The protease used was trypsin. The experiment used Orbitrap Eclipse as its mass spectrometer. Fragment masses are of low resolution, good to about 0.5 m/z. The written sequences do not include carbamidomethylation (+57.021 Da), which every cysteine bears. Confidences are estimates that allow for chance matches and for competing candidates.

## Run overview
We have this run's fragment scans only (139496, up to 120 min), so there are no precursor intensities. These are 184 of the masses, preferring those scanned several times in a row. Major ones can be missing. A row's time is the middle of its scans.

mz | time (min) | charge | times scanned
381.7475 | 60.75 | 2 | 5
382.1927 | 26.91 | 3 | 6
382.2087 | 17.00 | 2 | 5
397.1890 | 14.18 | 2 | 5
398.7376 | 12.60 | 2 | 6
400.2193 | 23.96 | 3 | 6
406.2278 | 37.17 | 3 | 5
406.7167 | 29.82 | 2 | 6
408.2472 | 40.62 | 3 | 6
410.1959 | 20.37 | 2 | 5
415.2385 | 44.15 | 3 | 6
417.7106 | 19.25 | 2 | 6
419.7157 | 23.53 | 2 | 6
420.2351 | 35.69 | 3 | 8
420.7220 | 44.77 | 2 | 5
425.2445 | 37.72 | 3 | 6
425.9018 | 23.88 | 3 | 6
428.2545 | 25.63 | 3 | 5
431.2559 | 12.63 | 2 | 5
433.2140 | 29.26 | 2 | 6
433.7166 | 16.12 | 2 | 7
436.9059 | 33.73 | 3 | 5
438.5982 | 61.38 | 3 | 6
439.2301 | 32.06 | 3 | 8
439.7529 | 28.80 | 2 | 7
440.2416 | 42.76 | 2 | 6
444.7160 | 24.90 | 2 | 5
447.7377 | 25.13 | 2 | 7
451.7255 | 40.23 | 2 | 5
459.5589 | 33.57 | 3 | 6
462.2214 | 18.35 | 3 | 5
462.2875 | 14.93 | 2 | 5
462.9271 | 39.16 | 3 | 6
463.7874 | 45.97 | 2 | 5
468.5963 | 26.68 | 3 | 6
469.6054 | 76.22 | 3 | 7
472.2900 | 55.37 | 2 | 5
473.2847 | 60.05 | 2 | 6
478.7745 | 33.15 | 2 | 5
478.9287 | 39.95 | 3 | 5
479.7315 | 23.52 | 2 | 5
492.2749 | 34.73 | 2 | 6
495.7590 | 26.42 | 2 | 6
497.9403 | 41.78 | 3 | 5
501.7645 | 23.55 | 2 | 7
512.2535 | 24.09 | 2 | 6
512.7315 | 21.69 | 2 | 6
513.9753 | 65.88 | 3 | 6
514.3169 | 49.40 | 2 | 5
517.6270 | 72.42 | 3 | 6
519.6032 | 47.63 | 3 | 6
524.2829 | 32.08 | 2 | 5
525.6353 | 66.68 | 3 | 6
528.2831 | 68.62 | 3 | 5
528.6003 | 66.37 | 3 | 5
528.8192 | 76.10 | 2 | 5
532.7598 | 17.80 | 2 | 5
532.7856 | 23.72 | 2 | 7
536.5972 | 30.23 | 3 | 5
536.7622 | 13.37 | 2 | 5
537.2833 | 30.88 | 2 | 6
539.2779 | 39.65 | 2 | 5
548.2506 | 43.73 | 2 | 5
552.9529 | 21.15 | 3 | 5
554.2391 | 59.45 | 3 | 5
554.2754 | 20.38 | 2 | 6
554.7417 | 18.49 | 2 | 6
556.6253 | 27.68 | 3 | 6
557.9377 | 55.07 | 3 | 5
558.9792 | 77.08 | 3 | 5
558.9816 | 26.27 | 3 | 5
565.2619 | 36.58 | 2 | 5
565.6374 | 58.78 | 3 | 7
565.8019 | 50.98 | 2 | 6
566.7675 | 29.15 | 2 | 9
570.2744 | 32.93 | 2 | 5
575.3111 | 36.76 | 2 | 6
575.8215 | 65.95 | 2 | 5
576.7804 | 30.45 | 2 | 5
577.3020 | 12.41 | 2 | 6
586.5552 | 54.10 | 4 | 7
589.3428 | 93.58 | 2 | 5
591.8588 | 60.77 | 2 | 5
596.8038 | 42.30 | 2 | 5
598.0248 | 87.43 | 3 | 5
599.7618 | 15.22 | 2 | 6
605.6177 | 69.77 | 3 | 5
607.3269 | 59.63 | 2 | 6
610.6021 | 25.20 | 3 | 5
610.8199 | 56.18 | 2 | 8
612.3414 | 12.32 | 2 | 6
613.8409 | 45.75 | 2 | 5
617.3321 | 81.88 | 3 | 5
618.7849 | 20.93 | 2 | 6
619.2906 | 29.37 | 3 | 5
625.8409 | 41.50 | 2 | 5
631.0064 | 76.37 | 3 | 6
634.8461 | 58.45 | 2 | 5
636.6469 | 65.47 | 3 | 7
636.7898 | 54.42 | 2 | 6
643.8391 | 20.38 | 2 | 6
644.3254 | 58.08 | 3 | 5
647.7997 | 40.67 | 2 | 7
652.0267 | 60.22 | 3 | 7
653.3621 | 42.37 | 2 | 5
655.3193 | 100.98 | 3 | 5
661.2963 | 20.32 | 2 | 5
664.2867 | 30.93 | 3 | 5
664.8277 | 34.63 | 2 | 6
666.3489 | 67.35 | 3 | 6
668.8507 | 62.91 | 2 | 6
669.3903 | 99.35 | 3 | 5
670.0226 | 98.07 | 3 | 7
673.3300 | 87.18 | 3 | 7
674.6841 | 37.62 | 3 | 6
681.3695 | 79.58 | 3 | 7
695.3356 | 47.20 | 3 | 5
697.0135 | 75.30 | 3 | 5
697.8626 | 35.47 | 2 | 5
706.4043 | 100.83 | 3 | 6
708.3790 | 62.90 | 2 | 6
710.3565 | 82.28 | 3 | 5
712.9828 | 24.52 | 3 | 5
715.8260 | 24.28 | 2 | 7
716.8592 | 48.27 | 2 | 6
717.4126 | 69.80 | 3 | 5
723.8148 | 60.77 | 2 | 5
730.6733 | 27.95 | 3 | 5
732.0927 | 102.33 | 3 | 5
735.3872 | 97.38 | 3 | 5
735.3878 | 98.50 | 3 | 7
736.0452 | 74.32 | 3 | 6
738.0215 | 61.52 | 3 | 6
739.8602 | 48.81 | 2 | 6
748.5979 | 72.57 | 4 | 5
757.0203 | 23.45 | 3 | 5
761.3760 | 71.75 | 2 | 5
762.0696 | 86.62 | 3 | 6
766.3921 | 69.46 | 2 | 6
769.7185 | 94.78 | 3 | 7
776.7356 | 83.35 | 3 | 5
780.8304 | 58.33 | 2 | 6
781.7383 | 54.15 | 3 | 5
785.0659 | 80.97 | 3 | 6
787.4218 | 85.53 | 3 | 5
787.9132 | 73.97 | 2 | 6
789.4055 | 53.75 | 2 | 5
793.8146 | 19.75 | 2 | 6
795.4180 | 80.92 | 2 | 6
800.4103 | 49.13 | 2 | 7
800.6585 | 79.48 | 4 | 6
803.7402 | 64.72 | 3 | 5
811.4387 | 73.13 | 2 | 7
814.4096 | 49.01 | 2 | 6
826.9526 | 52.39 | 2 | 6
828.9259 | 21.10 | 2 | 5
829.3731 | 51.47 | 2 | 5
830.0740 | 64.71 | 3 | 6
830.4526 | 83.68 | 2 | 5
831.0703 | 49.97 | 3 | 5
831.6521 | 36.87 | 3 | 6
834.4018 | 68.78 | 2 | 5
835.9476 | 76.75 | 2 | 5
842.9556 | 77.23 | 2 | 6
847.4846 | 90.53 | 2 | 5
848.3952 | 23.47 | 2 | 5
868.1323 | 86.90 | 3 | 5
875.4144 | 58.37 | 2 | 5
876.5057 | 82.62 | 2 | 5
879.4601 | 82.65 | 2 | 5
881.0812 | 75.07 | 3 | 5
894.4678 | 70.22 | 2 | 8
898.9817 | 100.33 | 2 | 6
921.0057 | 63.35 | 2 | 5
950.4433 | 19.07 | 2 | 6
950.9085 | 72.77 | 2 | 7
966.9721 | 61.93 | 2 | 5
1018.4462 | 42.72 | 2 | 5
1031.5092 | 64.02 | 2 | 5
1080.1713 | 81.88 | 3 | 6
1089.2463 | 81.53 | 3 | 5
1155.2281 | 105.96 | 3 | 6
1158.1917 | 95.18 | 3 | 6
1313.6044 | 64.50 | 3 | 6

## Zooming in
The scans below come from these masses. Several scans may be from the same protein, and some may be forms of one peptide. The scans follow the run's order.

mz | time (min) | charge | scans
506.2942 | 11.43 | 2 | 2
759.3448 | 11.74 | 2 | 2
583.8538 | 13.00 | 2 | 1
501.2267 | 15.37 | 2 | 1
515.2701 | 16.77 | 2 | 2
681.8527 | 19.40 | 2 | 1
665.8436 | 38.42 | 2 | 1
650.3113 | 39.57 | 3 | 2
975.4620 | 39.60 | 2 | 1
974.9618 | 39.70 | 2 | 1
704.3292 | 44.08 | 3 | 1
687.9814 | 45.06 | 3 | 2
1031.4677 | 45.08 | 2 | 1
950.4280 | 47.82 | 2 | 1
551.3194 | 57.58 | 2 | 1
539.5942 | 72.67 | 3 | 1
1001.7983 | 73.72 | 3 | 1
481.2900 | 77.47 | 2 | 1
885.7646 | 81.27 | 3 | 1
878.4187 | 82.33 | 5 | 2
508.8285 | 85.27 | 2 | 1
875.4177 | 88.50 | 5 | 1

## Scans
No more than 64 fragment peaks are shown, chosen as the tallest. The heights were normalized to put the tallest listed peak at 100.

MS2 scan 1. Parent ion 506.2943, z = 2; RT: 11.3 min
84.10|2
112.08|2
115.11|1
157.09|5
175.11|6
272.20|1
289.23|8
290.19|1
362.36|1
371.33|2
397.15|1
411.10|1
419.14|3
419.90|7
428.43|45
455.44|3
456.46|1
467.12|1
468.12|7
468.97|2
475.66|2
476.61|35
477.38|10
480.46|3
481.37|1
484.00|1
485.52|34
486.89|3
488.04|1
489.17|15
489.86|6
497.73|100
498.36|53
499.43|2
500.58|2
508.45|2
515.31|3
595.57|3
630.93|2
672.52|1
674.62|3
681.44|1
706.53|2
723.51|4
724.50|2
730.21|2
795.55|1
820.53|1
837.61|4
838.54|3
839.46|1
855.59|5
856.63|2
Fragment matches: {"157.09": "y1-H2O", "175.11": "y1", "289.23": "y2", "428.43": "y7 2+", "480.46": "b4-NH3", "481.37": "b4-NH3 isotope", "497.73": "prec-H2O 2+", "515.31": "y4", "723.51": "b6", "724.50": "b6 isotope", "855.59": "y7", "856.63": "y7 isotope"}
Match: RAIRPENR - uncertain, 55%

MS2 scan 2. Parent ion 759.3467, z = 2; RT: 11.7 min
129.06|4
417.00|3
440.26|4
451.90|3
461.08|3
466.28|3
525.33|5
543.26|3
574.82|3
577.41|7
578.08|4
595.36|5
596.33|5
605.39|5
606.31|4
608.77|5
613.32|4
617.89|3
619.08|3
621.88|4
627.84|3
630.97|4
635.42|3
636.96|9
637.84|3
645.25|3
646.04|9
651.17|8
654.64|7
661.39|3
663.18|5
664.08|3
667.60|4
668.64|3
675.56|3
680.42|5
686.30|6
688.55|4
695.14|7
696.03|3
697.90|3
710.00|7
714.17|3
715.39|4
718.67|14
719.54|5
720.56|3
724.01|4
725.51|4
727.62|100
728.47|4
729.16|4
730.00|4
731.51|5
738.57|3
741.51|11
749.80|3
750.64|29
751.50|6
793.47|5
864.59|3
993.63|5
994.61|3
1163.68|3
Fragment matches: {"543.26": "b4", "680.42": "b5", "725.51": "y6", "750.64": "prec-H2O 2+", "793.47": "b6", "864.59": "b7", "993.63": "b8", "994.61": "b8 isotope"}
Match: EREQHIAECM[Oxidation]AK - secure, 99%

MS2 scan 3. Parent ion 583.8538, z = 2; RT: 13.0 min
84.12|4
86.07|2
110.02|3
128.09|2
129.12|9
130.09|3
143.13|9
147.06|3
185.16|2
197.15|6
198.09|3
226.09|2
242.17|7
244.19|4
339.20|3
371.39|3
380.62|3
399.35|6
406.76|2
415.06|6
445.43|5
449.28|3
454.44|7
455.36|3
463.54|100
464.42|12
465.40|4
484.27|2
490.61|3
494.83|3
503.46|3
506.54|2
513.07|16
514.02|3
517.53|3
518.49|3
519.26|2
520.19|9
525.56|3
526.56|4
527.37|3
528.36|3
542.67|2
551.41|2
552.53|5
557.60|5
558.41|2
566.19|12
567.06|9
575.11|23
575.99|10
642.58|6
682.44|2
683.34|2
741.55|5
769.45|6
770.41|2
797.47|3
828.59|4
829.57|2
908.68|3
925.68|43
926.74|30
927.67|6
Fragment matches: {"129.12": "y1-H2O", "143.13": "b2", "242.17": "b3", "244.19": "y2", "339.20": "b4", "463.54": "y8 2+", "513.07": "y9 2+", "575.11": "prec-H2O 2+", "741.55": "y6", "828.59": "y7", "829.57": "y7 isotope", "908.68": "y8-NH3", "925.68": "y8", "926.74": "y8 isotope"}
Match: AAVPSVNKRPK - secure, 99%

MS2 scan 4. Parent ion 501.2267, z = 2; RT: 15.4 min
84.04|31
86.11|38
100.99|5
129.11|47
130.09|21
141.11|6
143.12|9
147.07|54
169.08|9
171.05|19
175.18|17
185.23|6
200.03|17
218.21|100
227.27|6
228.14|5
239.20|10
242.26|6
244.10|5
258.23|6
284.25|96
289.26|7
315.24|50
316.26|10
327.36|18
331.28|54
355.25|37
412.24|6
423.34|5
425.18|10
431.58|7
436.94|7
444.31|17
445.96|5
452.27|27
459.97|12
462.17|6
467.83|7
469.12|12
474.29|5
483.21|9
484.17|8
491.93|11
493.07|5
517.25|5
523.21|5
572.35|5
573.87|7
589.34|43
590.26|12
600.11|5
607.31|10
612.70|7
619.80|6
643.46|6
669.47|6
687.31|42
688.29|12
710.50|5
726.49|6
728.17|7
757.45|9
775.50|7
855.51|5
Fragment matches: {"100.99": "a1", "129.11": "y1-H2O", "147.07": "y1", "200.03": "y2-H2O", "218.21": "y2", "242.26": "y4 2+", "258.23": "b2-H2O", "355.25": "y3", "483.21": "y4", "726.49": "y6"}
Match: QM[Oxidation]NEQHAK - secure, 99%

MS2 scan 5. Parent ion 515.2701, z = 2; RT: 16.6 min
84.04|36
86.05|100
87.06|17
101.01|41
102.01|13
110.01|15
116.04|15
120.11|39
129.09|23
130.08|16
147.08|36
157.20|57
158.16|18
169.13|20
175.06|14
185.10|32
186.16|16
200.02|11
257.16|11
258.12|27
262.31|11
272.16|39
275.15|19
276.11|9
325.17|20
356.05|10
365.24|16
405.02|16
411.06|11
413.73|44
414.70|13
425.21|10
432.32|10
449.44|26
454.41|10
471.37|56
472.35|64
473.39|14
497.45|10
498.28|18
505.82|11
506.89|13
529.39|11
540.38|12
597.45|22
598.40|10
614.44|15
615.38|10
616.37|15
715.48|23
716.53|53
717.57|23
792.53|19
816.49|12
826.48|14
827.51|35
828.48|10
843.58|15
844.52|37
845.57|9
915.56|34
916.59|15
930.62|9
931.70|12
Fragment matches: {"86.05": "imm. L/I", "101.01": "a2", "129.09": "b2", "157.20": "y1-H2O", "175.06": "y1", "365.24": "y7 2+", "529.39": "y5", "614.44": "b7", "616.37": "y6", "826.48": "y8-H2O", "844.52": "y8", "845.57": "y8 isotope"}
Match: AGGDLSLSPGR - favoured, 75%

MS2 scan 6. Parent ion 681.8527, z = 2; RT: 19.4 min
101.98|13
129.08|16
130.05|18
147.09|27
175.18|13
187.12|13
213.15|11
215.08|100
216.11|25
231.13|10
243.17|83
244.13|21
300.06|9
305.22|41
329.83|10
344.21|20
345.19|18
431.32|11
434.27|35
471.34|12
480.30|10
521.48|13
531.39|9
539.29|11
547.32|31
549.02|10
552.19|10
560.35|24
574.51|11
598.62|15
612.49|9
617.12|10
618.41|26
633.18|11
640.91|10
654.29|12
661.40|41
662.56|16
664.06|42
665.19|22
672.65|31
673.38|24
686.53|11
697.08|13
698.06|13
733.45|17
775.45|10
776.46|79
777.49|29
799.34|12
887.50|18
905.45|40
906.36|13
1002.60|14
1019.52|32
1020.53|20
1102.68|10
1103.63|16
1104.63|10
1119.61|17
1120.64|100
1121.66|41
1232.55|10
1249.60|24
Fragment matches: {"129.08": "y1-H2O", "130.05": "y1-NH3", "147.09": "y1", "215.08": "a2", "243.17": "b2", "244.13": "y2", "344.21": "b3", "672.65": "prec-H2O 2+", "1019.52": "y8", "1020.53": "y8 isotope", "1119.61": "b9", "1120.64": "y9", "1121.66": "y9 isotope", "1249.60": "y10"}
Match: LETLETWVM[Oxidation]PK - secure, 99%

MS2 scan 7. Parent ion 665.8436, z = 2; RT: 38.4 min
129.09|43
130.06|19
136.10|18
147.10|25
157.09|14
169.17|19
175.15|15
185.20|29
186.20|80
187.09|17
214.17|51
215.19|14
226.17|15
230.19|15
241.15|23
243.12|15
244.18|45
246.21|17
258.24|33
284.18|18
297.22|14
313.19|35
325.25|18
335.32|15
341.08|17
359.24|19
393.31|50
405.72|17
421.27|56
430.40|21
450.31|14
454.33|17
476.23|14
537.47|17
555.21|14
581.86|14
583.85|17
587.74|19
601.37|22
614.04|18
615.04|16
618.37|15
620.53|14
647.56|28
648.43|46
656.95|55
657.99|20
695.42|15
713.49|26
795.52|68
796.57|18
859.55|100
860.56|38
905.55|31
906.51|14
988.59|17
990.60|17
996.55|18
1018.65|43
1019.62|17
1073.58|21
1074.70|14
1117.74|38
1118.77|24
Fragment matches: {"129.09": "b2", "157.09": "y1-H2O", "175.15": "y1", "230.19": "b3", "246.21": "y2", "325.25": "b4-H2O", "393.31": "y3", "430.40": "y8 2+", "450.31": "y4", "454.33": "b5-H2O", "656.95": "prec-H2O 2+", "859.55": "y8", "860.56": "y8 isotope", "988.59": "y9"}
Match: GATLEPAQLGM[Oxidation]AR - probable, 90%

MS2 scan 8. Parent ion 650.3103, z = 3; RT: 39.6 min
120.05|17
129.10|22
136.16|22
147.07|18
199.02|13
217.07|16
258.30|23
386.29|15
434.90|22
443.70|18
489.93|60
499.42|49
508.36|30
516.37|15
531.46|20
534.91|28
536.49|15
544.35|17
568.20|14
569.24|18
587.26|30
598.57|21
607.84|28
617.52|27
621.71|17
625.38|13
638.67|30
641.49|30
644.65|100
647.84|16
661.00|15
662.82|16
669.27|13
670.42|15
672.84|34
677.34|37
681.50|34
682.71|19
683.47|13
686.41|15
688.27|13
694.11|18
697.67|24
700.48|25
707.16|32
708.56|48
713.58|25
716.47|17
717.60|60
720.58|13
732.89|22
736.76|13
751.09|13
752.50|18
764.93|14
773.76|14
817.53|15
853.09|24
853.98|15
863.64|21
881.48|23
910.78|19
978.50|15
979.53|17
Fragment matches: {"120.05": "imm. F", "147.07": "y1", "217.07": "a2", "443.70": "b8 2+", "508.36": "b9 2+", "516.37": "y4", "534.91": "b10-H2O 2+", "569.24": "y15 3+ or y5-H2O", "587.26": "y5", "617.52": "b11 2+", "672.84": "b12-H2O 2+", "681.50": "b12 2+", "708.56": "b13-H2O 2+", "716.47": "y6", "717.60": "b13 2+", "773.76": "b14 2+", "853.09": "y15 2+", "863.64": "y7", "910.78": "y16 2+"}
Match: EDGGFRHSEAFEALQQK - secure, 99%

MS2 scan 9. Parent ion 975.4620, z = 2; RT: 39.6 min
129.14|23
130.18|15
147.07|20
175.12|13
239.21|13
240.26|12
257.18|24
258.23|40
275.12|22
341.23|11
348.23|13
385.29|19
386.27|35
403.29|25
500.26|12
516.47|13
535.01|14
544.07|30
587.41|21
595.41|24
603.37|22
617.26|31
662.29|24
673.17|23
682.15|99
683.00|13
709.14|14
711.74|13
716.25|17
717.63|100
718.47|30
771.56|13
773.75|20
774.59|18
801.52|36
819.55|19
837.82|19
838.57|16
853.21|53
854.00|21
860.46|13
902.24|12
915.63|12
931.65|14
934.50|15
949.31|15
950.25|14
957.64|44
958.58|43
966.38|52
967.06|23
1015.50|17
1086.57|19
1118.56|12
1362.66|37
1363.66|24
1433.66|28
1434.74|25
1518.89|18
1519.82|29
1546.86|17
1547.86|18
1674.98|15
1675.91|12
Fragment matches: {"129.14": "y1-H2O", "147.07": "y1", "257.18": "y2-H2O", "258.23": "y2-NH3", "275.12": "y2", "341.23": "b4-H2O", "385.29": "y3-H2O", "386.27": "y3-NH3", "403.29": "y3", "516.47": "y4", "587.41": "y5", "617.26": "b11 2+", "662.29": "b6", "682.15": "b12 2+", "717.63": "b13 2+", "853.21": "y15 2+", "934.50": "y8", "966.38": "prec-H2O 2+", "1015.50": "b9", "1086.57": "b10", "1362.66": "b12", "1363.66": "b12 isotope", "1433.66": "b13", "1434.74": "b13 isotope", "1546.86": "b14", "1547.86": "b14 isotope"}
Match: EDGGFRHSEAFEALQQK with an M+1 precursor - secure, 99%

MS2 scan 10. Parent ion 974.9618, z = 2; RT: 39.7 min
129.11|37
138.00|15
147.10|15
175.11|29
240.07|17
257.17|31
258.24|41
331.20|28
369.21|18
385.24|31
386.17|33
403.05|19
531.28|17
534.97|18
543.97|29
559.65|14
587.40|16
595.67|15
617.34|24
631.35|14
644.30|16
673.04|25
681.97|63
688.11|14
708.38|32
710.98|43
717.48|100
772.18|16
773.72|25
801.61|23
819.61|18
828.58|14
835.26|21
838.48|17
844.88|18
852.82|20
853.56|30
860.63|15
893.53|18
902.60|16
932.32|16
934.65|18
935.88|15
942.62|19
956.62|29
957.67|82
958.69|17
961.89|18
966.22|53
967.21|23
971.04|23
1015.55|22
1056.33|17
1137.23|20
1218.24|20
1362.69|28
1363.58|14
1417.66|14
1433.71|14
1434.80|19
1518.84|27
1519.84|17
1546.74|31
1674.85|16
Same neutral mass as scan 8, at another charge and at about the same time. The peaks in common include that scan's b11 2+, b12 2+, b13 2+, y1 and y5.
Fragment matches: {"129.11": "y1-H2O", "147.10": "y1", "257.17": "y2-H2O", "258.24": "y2-NH3", "331.20": "a4", "385.24": "y3-H2O", "386.17": "y3-NH3", "403.05": "y3", "543.97": "b10 2+", "587.40": "y5", "617.34": "b11 2+", "644.30": "b6-H2O or y11 2+", "681.97": "b12 2+", "717.48": "b13 2+", "934.65": "y8", "966.22": "prec-H2O 2+", "1015.55": "b9", "1362.69": "b12", "1363.58": "b12 isotope", "1433.71": "b13", "1546.74": "b14", "1674.85": "b15"}
Match: EDGGFRHSEAFEALQQK - secure, 99%

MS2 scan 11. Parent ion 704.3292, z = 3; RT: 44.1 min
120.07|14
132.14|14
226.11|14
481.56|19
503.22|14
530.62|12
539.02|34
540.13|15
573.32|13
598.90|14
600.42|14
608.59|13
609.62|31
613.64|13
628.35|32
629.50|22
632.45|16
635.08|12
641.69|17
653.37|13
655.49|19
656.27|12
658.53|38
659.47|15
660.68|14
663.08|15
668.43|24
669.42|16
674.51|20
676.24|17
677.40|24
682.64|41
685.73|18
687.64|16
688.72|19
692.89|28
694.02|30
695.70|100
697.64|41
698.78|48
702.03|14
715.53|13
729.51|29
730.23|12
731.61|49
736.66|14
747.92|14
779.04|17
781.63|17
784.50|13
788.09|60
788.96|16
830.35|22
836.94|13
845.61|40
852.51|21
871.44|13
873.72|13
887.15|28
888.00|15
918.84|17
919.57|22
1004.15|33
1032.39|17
Fragment matches: {"120.07": "imm. F", "628.35": "y6", "632.45": "b12-H2O 2+", "668.43": "y12 2+", "698.78": "prec-H2O 3+", "729.51": "y7", "830.35": "y8"}
Match: GDM[Oxidation]SSNPAKETFTTGLDAPR - probable, 90%

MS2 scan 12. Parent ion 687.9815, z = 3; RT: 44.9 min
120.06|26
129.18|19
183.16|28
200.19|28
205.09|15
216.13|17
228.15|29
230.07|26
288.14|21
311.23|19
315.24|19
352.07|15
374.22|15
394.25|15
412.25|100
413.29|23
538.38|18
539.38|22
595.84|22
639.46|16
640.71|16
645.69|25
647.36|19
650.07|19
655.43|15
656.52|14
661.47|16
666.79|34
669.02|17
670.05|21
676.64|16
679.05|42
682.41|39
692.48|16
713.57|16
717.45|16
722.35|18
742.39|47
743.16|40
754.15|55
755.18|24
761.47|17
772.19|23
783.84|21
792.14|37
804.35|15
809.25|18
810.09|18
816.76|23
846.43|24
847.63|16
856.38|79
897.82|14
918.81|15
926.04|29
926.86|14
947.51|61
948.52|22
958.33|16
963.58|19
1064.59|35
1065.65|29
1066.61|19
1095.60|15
Fragment matches: {"205.09": "b2", "352.07": "b3", "374.22": "y4", "538.38": "y10 2+", "647.36": "y6", "669.02": "y12 2+", "682.41": "prec-H2O 3+", "742.39": "y13 2+", "761.47": "y7", "792.14": "y14 2+", "856.38": "y16 2+", "947.51": "y9", "948.52": "y9 isotope", "958.33": "y18 2+"}
Match: M[Oxidation]GM[Oxidation]GAVFFNKGENCIAAGR - secure, 99%

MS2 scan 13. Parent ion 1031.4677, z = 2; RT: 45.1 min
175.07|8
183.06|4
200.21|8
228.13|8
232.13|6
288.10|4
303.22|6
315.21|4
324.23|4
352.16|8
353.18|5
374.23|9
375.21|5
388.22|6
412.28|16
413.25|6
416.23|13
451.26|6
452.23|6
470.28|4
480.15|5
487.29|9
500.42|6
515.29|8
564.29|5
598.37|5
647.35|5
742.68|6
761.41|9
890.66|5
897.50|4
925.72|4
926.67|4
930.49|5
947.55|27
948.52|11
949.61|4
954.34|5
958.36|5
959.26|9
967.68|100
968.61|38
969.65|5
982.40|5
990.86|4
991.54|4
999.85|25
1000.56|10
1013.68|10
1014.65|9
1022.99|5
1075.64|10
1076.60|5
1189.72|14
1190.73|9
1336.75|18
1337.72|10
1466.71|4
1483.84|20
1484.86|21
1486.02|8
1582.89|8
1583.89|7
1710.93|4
The same neutral mass as scan 12, in a different charge state and at about the same time. The peaks in common include scan 12's b3, y4, y6, y7, y9 and y13 2+.
Fragment matches: {"175.07": "y1", "232.13": "y2", "303.22": "y3", "324.23": "a3", "352.16": "b3", "374.23": "y4", "470.28": "y5-NH3", "480.15": "b5", "487.29": "y5", "647.35": "y6", "742.68": "y13 2+", "761.41": "y7", "890.66": "y8", "930.49": "y9-NH3", "947.55": "y9", "948.52": "y9 isotope", "1075.64": "y10", "1076.60": "y10 isotope", "1189.72": "y11", "1190.73": "y11 isotope", "1336.75": "y12", "1337.72": "y12 isotope", "1466.71": "y13-NH3", "1483.84": "y13", "1484.86": "y13 isotope", "1582.89": "y14", "1583.89": "y14 isotope", "1710.93": "y16"}
Match: M[Oxidation]GM[Oxidation]GAVFFNKGENCIAAGR - secure, 99%

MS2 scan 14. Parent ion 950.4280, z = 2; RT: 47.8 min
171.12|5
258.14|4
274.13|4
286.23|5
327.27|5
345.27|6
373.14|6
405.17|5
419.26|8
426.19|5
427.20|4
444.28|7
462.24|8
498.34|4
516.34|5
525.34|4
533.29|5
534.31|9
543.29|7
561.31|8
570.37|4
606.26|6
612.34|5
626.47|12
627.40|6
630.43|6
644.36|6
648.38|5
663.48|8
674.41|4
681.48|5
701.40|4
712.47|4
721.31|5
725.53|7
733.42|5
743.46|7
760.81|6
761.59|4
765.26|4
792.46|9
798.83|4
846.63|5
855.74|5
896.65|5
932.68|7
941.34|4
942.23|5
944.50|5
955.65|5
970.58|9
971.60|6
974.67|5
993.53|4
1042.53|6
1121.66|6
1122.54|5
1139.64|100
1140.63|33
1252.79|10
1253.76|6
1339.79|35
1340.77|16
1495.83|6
Fragment matches: {"171.12": "b2-H2O", "286.23": "b3-H2O", "405.17": "b4", "419.26": "y4", "444.28": "b5-H2O", "462.24": "b5", "516.34": "y5-H2O", "533.29": "a6", "534.31": "y5", "543.29": "b6-H2O", "561.31": "b6", "570.37": "y10 2+", "630.43": "b7-H2O", "648.38": "b7", "663.48": "y6", "733.42": "a8", "743.46": "b8-H2O", "792.46": "y7", "955.65": "y8", "1042.53": "y9", "1121.66": "y10-H2O", "1139.64": "y10", "1140.63": "y10 isotope", "1252.79": "y11", "1253.76": "y11 isotope", "1339.79": "y12", "1340.77": "y12 isotope", "1495.83": "y14"}
Match: STDTGVSLPSYEEDQGSK - secure, 99%

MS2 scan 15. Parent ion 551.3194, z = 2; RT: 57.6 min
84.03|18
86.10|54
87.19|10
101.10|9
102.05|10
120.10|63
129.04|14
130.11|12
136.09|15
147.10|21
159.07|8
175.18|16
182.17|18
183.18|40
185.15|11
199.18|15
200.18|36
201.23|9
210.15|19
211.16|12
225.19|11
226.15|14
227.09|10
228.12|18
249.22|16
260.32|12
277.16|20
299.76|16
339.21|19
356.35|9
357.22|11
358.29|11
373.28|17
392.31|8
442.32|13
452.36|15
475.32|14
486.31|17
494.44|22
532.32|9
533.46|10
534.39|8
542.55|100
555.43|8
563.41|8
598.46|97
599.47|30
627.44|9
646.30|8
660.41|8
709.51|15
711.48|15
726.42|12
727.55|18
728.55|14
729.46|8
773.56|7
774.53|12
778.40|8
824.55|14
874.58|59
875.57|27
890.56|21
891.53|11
Fragment matches: {"86.10": "imm. L/I", "101.10": "a1", "120.10": "imm. F", "147.10": "y1", "200.18": "a2", "210.15": "b2-H2O", "228.12": "b2", "260.32": "y2", "299.76": "y5 2+", "357.22": "b3-H2O", "373.28": "y3", "486.31": "b4-H2O", "542.55": "prec-H2O 2+", "598.46": "y5", "599.47": "y5 isotope", "727.55": "y6", "824.55": "b7-H2O", "874.58": "y7", "875.57": "y7 isotope"}
Match: QVFEPQLLK - probable, 90%

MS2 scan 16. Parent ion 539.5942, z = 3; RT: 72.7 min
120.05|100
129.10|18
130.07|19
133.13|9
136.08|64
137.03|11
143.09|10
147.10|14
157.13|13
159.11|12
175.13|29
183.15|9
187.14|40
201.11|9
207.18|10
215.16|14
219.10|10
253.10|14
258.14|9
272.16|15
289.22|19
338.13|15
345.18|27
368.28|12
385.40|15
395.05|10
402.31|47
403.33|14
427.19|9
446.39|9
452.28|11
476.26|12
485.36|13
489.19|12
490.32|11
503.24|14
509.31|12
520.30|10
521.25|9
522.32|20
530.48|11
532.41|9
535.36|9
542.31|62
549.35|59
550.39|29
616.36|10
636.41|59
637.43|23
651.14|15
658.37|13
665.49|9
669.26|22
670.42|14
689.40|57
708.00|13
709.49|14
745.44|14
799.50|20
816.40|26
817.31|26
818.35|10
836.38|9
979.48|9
Fragment matches: {"157.13": "y1-H2O", "175.13": "y1", "272.16": "y2", "368.28": "y3-NH3", "385.40": "y3", "522.32": "y9 2+", "636.41": "y11 2+", "689.40": "b6", "799.50": "y7"}
Match: [Gln->pyro-Glu]-QSM[Oxidation]MPDELLTSLPR - favoured, 75%; [Gln->pyro-Glu]-QSMM[Oxidation]PDELLTSLPR - outside chance, 20%
These differ only in where the modification sits.

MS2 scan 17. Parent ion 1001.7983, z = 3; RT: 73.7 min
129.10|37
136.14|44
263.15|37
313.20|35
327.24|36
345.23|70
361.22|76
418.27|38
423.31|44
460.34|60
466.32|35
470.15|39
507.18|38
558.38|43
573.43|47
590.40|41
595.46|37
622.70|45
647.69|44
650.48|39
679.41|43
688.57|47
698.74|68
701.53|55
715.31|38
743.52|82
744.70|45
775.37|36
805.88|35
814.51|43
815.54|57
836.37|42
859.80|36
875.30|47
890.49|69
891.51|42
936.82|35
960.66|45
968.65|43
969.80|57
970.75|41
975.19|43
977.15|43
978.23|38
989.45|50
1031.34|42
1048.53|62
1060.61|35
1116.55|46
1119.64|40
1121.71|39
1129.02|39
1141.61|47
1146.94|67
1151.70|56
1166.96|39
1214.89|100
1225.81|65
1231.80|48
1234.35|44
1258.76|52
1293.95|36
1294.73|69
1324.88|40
Fragment matches: {"129.10": "y1-H2O", "136.14": "imm. Y", "345.23": "b3", "423.31": "y3", "1031.34": "y16 2+", "1294.73": "y20 2+"}
Match: WASAKLERSHYLMHNYPAFMM[Oxidation]EM[Oxidation]K - outside chance, 15%; WASAKLERSHYLMHNYPAFM[Oxidation]MEM[Oxidation]K - outside chance, 15%; WASAKLERSHYLMHNYPAFM[Oxidation]M[Oxidation]EMK - outside chance, 10%
These differ only in where the modification sits.

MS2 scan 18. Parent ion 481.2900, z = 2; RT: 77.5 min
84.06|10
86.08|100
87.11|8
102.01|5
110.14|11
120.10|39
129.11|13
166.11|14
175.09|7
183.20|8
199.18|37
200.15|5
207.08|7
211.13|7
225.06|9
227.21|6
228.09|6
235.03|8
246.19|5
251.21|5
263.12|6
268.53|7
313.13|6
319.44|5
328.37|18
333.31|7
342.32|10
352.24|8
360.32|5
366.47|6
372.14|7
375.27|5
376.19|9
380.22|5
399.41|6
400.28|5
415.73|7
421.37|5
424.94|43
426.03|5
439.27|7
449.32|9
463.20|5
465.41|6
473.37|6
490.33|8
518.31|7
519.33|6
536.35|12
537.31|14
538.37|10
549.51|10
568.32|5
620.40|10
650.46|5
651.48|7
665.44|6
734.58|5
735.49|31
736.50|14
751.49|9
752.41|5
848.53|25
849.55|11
Fragment matches: {"120.10": "imm. F", "129.11": "y1-H2O", "199.18": "a2", "227.21": "b2", "246.19": "y2", "342.32": "b3", "360.32": "y3", "424.94": "y7 2+", "473.37": "y4", "620.40": "y5", "735.49": "y6", "736.50": "y6 isotope", "848.53": "y7", "849.55": "y7 isotope"}
Match: LLDFLNVK - probable, 85%

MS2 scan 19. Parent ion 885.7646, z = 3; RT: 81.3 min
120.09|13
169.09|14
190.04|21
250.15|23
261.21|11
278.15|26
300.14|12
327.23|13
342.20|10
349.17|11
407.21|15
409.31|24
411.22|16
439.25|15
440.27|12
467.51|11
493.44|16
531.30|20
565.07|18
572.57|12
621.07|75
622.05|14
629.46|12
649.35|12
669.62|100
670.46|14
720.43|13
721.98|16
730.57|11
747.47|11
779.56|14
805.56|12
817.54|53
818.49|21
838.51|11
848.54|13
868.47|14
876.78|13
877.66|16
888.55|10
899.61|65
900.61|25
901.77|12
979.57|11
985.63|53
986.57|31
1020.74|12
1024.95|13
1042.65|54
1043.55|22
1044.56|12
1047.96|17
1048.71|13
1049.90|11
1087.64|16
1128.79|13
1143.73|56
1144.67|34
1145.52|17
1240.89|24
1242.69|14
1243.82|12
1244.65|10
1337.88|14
Fragment matches: {"120.09": "imm. F", "250.15": "a2", "261.21": "b2-NH3", "278.15": "b2", "407.21": "b3", "409.31": "y8 2+", "493.44": "y10 2+", "572.57": "y12 2+", "720.43": "y7", "779.56": "b7 or y16-H2O 2+", "817.54": "y8", "818.49": "y8 isotope", "838.51": "a8", "848.54": "b8-H2O", "888.55": "y9", "979.57": "b9", "985.63": "y10", "986.57": "y10 isotope", "1042.65": "y11", "1043.55": "y11 isotope", "1143.73": "y12", "1144.67": "y12 isotope", "1242.69": "y13", "1243.82": "y13 isotope"}
Match: NYEASVDSLTFSVVTGPAPSQEAGTK - probable, 90%

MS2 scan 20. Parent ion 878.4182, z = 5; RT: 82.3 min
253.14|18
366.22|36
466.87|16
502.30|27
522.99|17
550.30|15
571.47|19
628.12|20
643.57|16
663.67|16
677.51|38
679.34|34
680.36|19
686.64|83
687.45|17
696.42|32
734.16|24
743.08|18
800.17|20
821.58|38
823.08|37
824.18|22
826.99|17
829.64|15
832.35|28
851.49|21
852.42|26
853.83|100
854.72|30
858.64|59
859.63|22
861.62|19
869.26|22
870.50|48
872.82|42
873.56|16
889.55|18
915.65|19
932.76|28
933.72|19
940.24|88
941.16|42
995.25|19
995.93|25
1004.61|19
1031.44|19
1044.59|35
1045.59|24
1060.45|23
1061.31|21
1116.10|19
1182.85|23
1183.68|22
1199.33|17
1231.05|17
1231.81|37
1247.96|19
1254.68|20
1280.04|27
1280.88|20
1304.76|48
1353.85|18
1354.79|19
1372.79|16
Fragment matches: {"253.14": "b2", "366.22": "b3", "466.87": "y8 2+", "502.30": "y4", "522.99": "b9 2+", "571.47": "b10 2+", "628.12": "b11 2+", "677.51": "b12 2+", "679.34": "y6-NH3", "680.36": "y6-NH3 isotope", "686.64": "y12 2+", "696.42": "y6", "734.16": "b13 2+", "743.08": "y13 2+", "823.08": "y14 2+", "853.83": "y22 3+", "858.64": "y15 2+", "872.82": "y23 3+", "940.24": "y16 2+", "1044.59": "b9", "1045.59": "b9 isotope", "1182.85": "y20 2+ or b21-H2O 2+", "1231.05": "y21 2+", "1254.68": "b11", "1280.04": "y22 2+", "1372.79": "b24 2+"}
Match: DHLPPPEEEPLVLM[Oxidation]CGPPPM[Oxidation]IQYACLPNLDHVGHPTER - secure, 99%

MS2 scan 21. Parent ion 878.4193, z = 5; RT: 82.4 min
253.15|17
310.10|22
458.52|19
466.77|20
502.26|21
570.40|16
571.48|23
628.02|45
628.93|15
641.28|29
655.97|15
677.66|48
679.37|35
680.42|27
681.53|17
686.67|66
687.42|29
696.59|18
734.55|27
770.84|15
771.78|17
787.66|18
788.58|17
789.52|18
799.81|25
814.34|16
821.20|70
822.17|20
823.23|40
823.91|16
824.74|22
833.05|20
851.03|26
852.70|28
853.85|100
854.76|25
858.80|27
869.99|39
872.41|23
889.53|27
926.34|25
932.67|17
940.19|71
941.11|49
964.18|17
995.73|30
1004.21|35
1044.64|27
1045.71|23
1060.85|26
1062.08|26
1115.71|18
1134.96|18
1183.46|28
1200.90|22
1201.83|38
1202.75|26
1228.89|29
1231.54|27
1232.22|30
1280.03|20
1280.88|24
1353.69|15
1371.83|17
Same precursor as scan 20 and at about the same time. Recurring here: scan 20's y4, y6, y8 2+, y12 2+, y14 2+, y16 2+, y22 2+ and y22 3+.
Fragment matches: {"253.15": "b2", "458.52": "b8 2+", "466.77": "y8 2+", "502.26": "y4", "571.48": "b10 2+", "628.02": "b11 2+", "677.66": "b12 2+", "686.67": "y12 2+", "696.59": "y6", "821.20": "y21 3+", "823.23": "y14 2+", "853.85": "y22 3+", "932.67": "y8", "940.19": "y16 2+", "1004.21": "y17 2+", "1044.64": "b9", "1115.71": "y29 3+", "1134.96": "b20 2+", "1201.83": "y31 3+", "1231.54": "y21 2+ or b32 3+", "1280.03": "y22 2+", "1353.69": "b12", "1371.83": "y12"}
Match: DHLPPPEEEPLVLM[Oxidation]CGPPPM[Oxidation]IQYACLPNLDHVGHPTER - secure, 99%

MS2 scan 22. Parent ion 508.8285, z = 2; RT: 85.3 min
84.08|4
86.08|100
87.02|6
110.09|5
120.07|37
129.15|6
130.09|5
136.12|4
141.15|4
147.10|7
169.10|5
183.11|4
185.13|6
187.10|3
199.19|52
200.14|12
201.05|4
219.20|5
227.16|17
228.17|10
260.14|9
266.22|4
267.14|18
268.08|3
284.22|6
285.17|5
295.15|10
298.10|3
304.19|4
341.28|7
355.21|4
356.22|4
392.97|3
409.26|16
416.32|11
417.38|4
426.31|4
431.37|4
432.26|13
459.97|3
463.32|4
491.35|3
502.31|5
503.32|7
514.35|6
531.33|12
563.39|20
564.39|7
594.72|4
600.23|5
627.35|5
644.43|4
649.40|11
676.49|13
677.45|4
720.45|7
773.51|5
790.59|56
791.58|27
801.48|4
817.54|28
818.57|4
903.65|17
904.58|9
Fragment matches: {"120.07": "imm. F", "129.15": "y1-H2O", "147.10": "y1", "199.19": "a2", "227.16": "b2", "260.14": "y2", "416.32": "y4", "417.38": "y4 isotope", "426.31": "a4", "563.39": "y5", "564.39": "y5 isotope", "676.49": "y6", "677.45": "y6 isotope", "773.51": "y7-NH3", "790.59": "y7", "791.58": "y7 isotope", "903.65": "y8", "904.58": "y8 isotope"}
Match: ILNIFGVIK - probable, 95%

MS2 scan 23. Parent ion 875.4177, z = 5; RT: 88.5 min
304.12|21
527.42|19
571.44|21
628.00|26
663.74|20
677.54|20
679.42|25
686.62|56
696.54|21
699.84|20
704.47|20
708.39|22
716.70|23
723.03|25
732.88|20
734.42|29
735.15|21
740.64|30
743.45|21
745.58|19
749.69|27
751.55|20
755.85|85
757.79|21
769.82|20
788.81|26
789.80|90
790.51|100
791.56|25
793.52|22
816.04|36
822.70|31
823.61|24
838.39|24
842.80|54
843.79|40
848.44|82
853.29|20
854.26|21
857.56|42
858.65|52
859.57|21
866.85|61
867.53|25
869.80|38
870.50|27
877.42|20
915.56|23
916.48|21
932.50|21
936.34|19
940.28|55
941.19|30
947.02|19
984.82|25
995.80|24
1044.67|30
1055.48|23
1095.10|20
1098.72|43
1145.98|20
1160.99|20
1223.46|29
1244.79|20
Compared with scan 20, this peptide measures about 15.00 Da lighter. Shared peaks include that scan's b9, b10 2+, b11 2+, b12 2+, y6 and y13 2+. Moved by the same mass, divided by the ion's charge: that scan's y21 2+ to 1223.46, y22 3+ to 848.44, y23 3+ to 867.53.
Fragment matches: {"304.12": "y2", "571.44": "b10 2+", "628.00": "b11 2+", "677.54": "b12 2+", "696.54": "y6", "743.45": "y13 2+", "751.55": "y19 3+", "816.04": "y21 3+", "848.44": "y22 3+", "867.53": "y23 3+", "932.50": "y8", "1044.67": "b9", "1223.46": "y21 2+"}
Match: DHLPPPEEEPLVLM[Oxidation]CGPPPMIQYACLPN[Deamidated]LDHVGHPTER - favoured, 80%

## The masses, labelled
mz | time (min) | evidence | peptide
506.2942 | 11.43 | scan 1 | RAIRPENR (uncertain)
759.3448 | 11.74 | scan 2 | EREQHIAECM[Oxidation]AK
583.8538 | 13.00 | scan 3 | AAVPSVNKRPK
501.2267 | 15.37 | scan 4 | QM[Oxidation]NEQHAK
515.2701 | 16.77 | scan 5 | AGGDLSLSPGR (uncertain)
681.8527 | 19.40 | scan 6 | LETLETWVM[Oxidation]PK
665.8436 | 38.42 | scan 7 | GATLEPAQLGM[Oxidation]AR
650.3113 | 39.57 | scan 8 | EDGGFRHSEAFEALQQK
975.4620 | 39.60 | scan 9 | EDGGFRHSEAFEALQQK with an M+1 precursor
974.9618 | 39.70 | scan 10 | EDGGFRHSEAFEALQQK
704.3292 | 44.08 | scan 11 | GDM[Oxidation]SSNPAKETFTTGLDAPR
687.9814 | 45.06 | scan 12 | M[Oxidation]GM[Oxidation]GAVFFNKGENCIAAGR
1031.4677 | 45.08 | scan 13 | M[Oxidation]GM[Oxidation]GAVFFNKGENCIAAGR
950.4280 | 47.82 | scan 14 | STDTGVSLPSYEEDQGSK
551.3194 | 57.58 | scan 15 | QVFEPQLLK
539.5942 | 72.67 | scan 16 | [Gln->pyro-Glu]-QSM[Oxidation]MPDELLTSLPR (site uncertain)
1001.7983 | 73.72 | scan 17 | WASAKLERSHYLMHNYPAFMM[Oxidation]EM[Oxidation]K (only a guess)
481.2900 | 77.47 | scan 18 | LLDFLNVK
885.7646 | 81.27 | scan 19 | NYEASVDSLTFSVVTGPAPSQEAGTK
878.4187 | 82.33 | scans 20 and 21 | DHLPPPEEEPLVLM[Oxidation]CGPPPM[Oxidation]IQYACLPNLDHVGHPTER
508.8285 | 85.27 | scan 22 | ILNIFGVIK
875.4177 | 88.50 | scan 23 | DHLPPPEEEPLVLM[Oxidation]CGPPPMIQYACLPN[Deamidated]LDHVGHPTER (uncertain)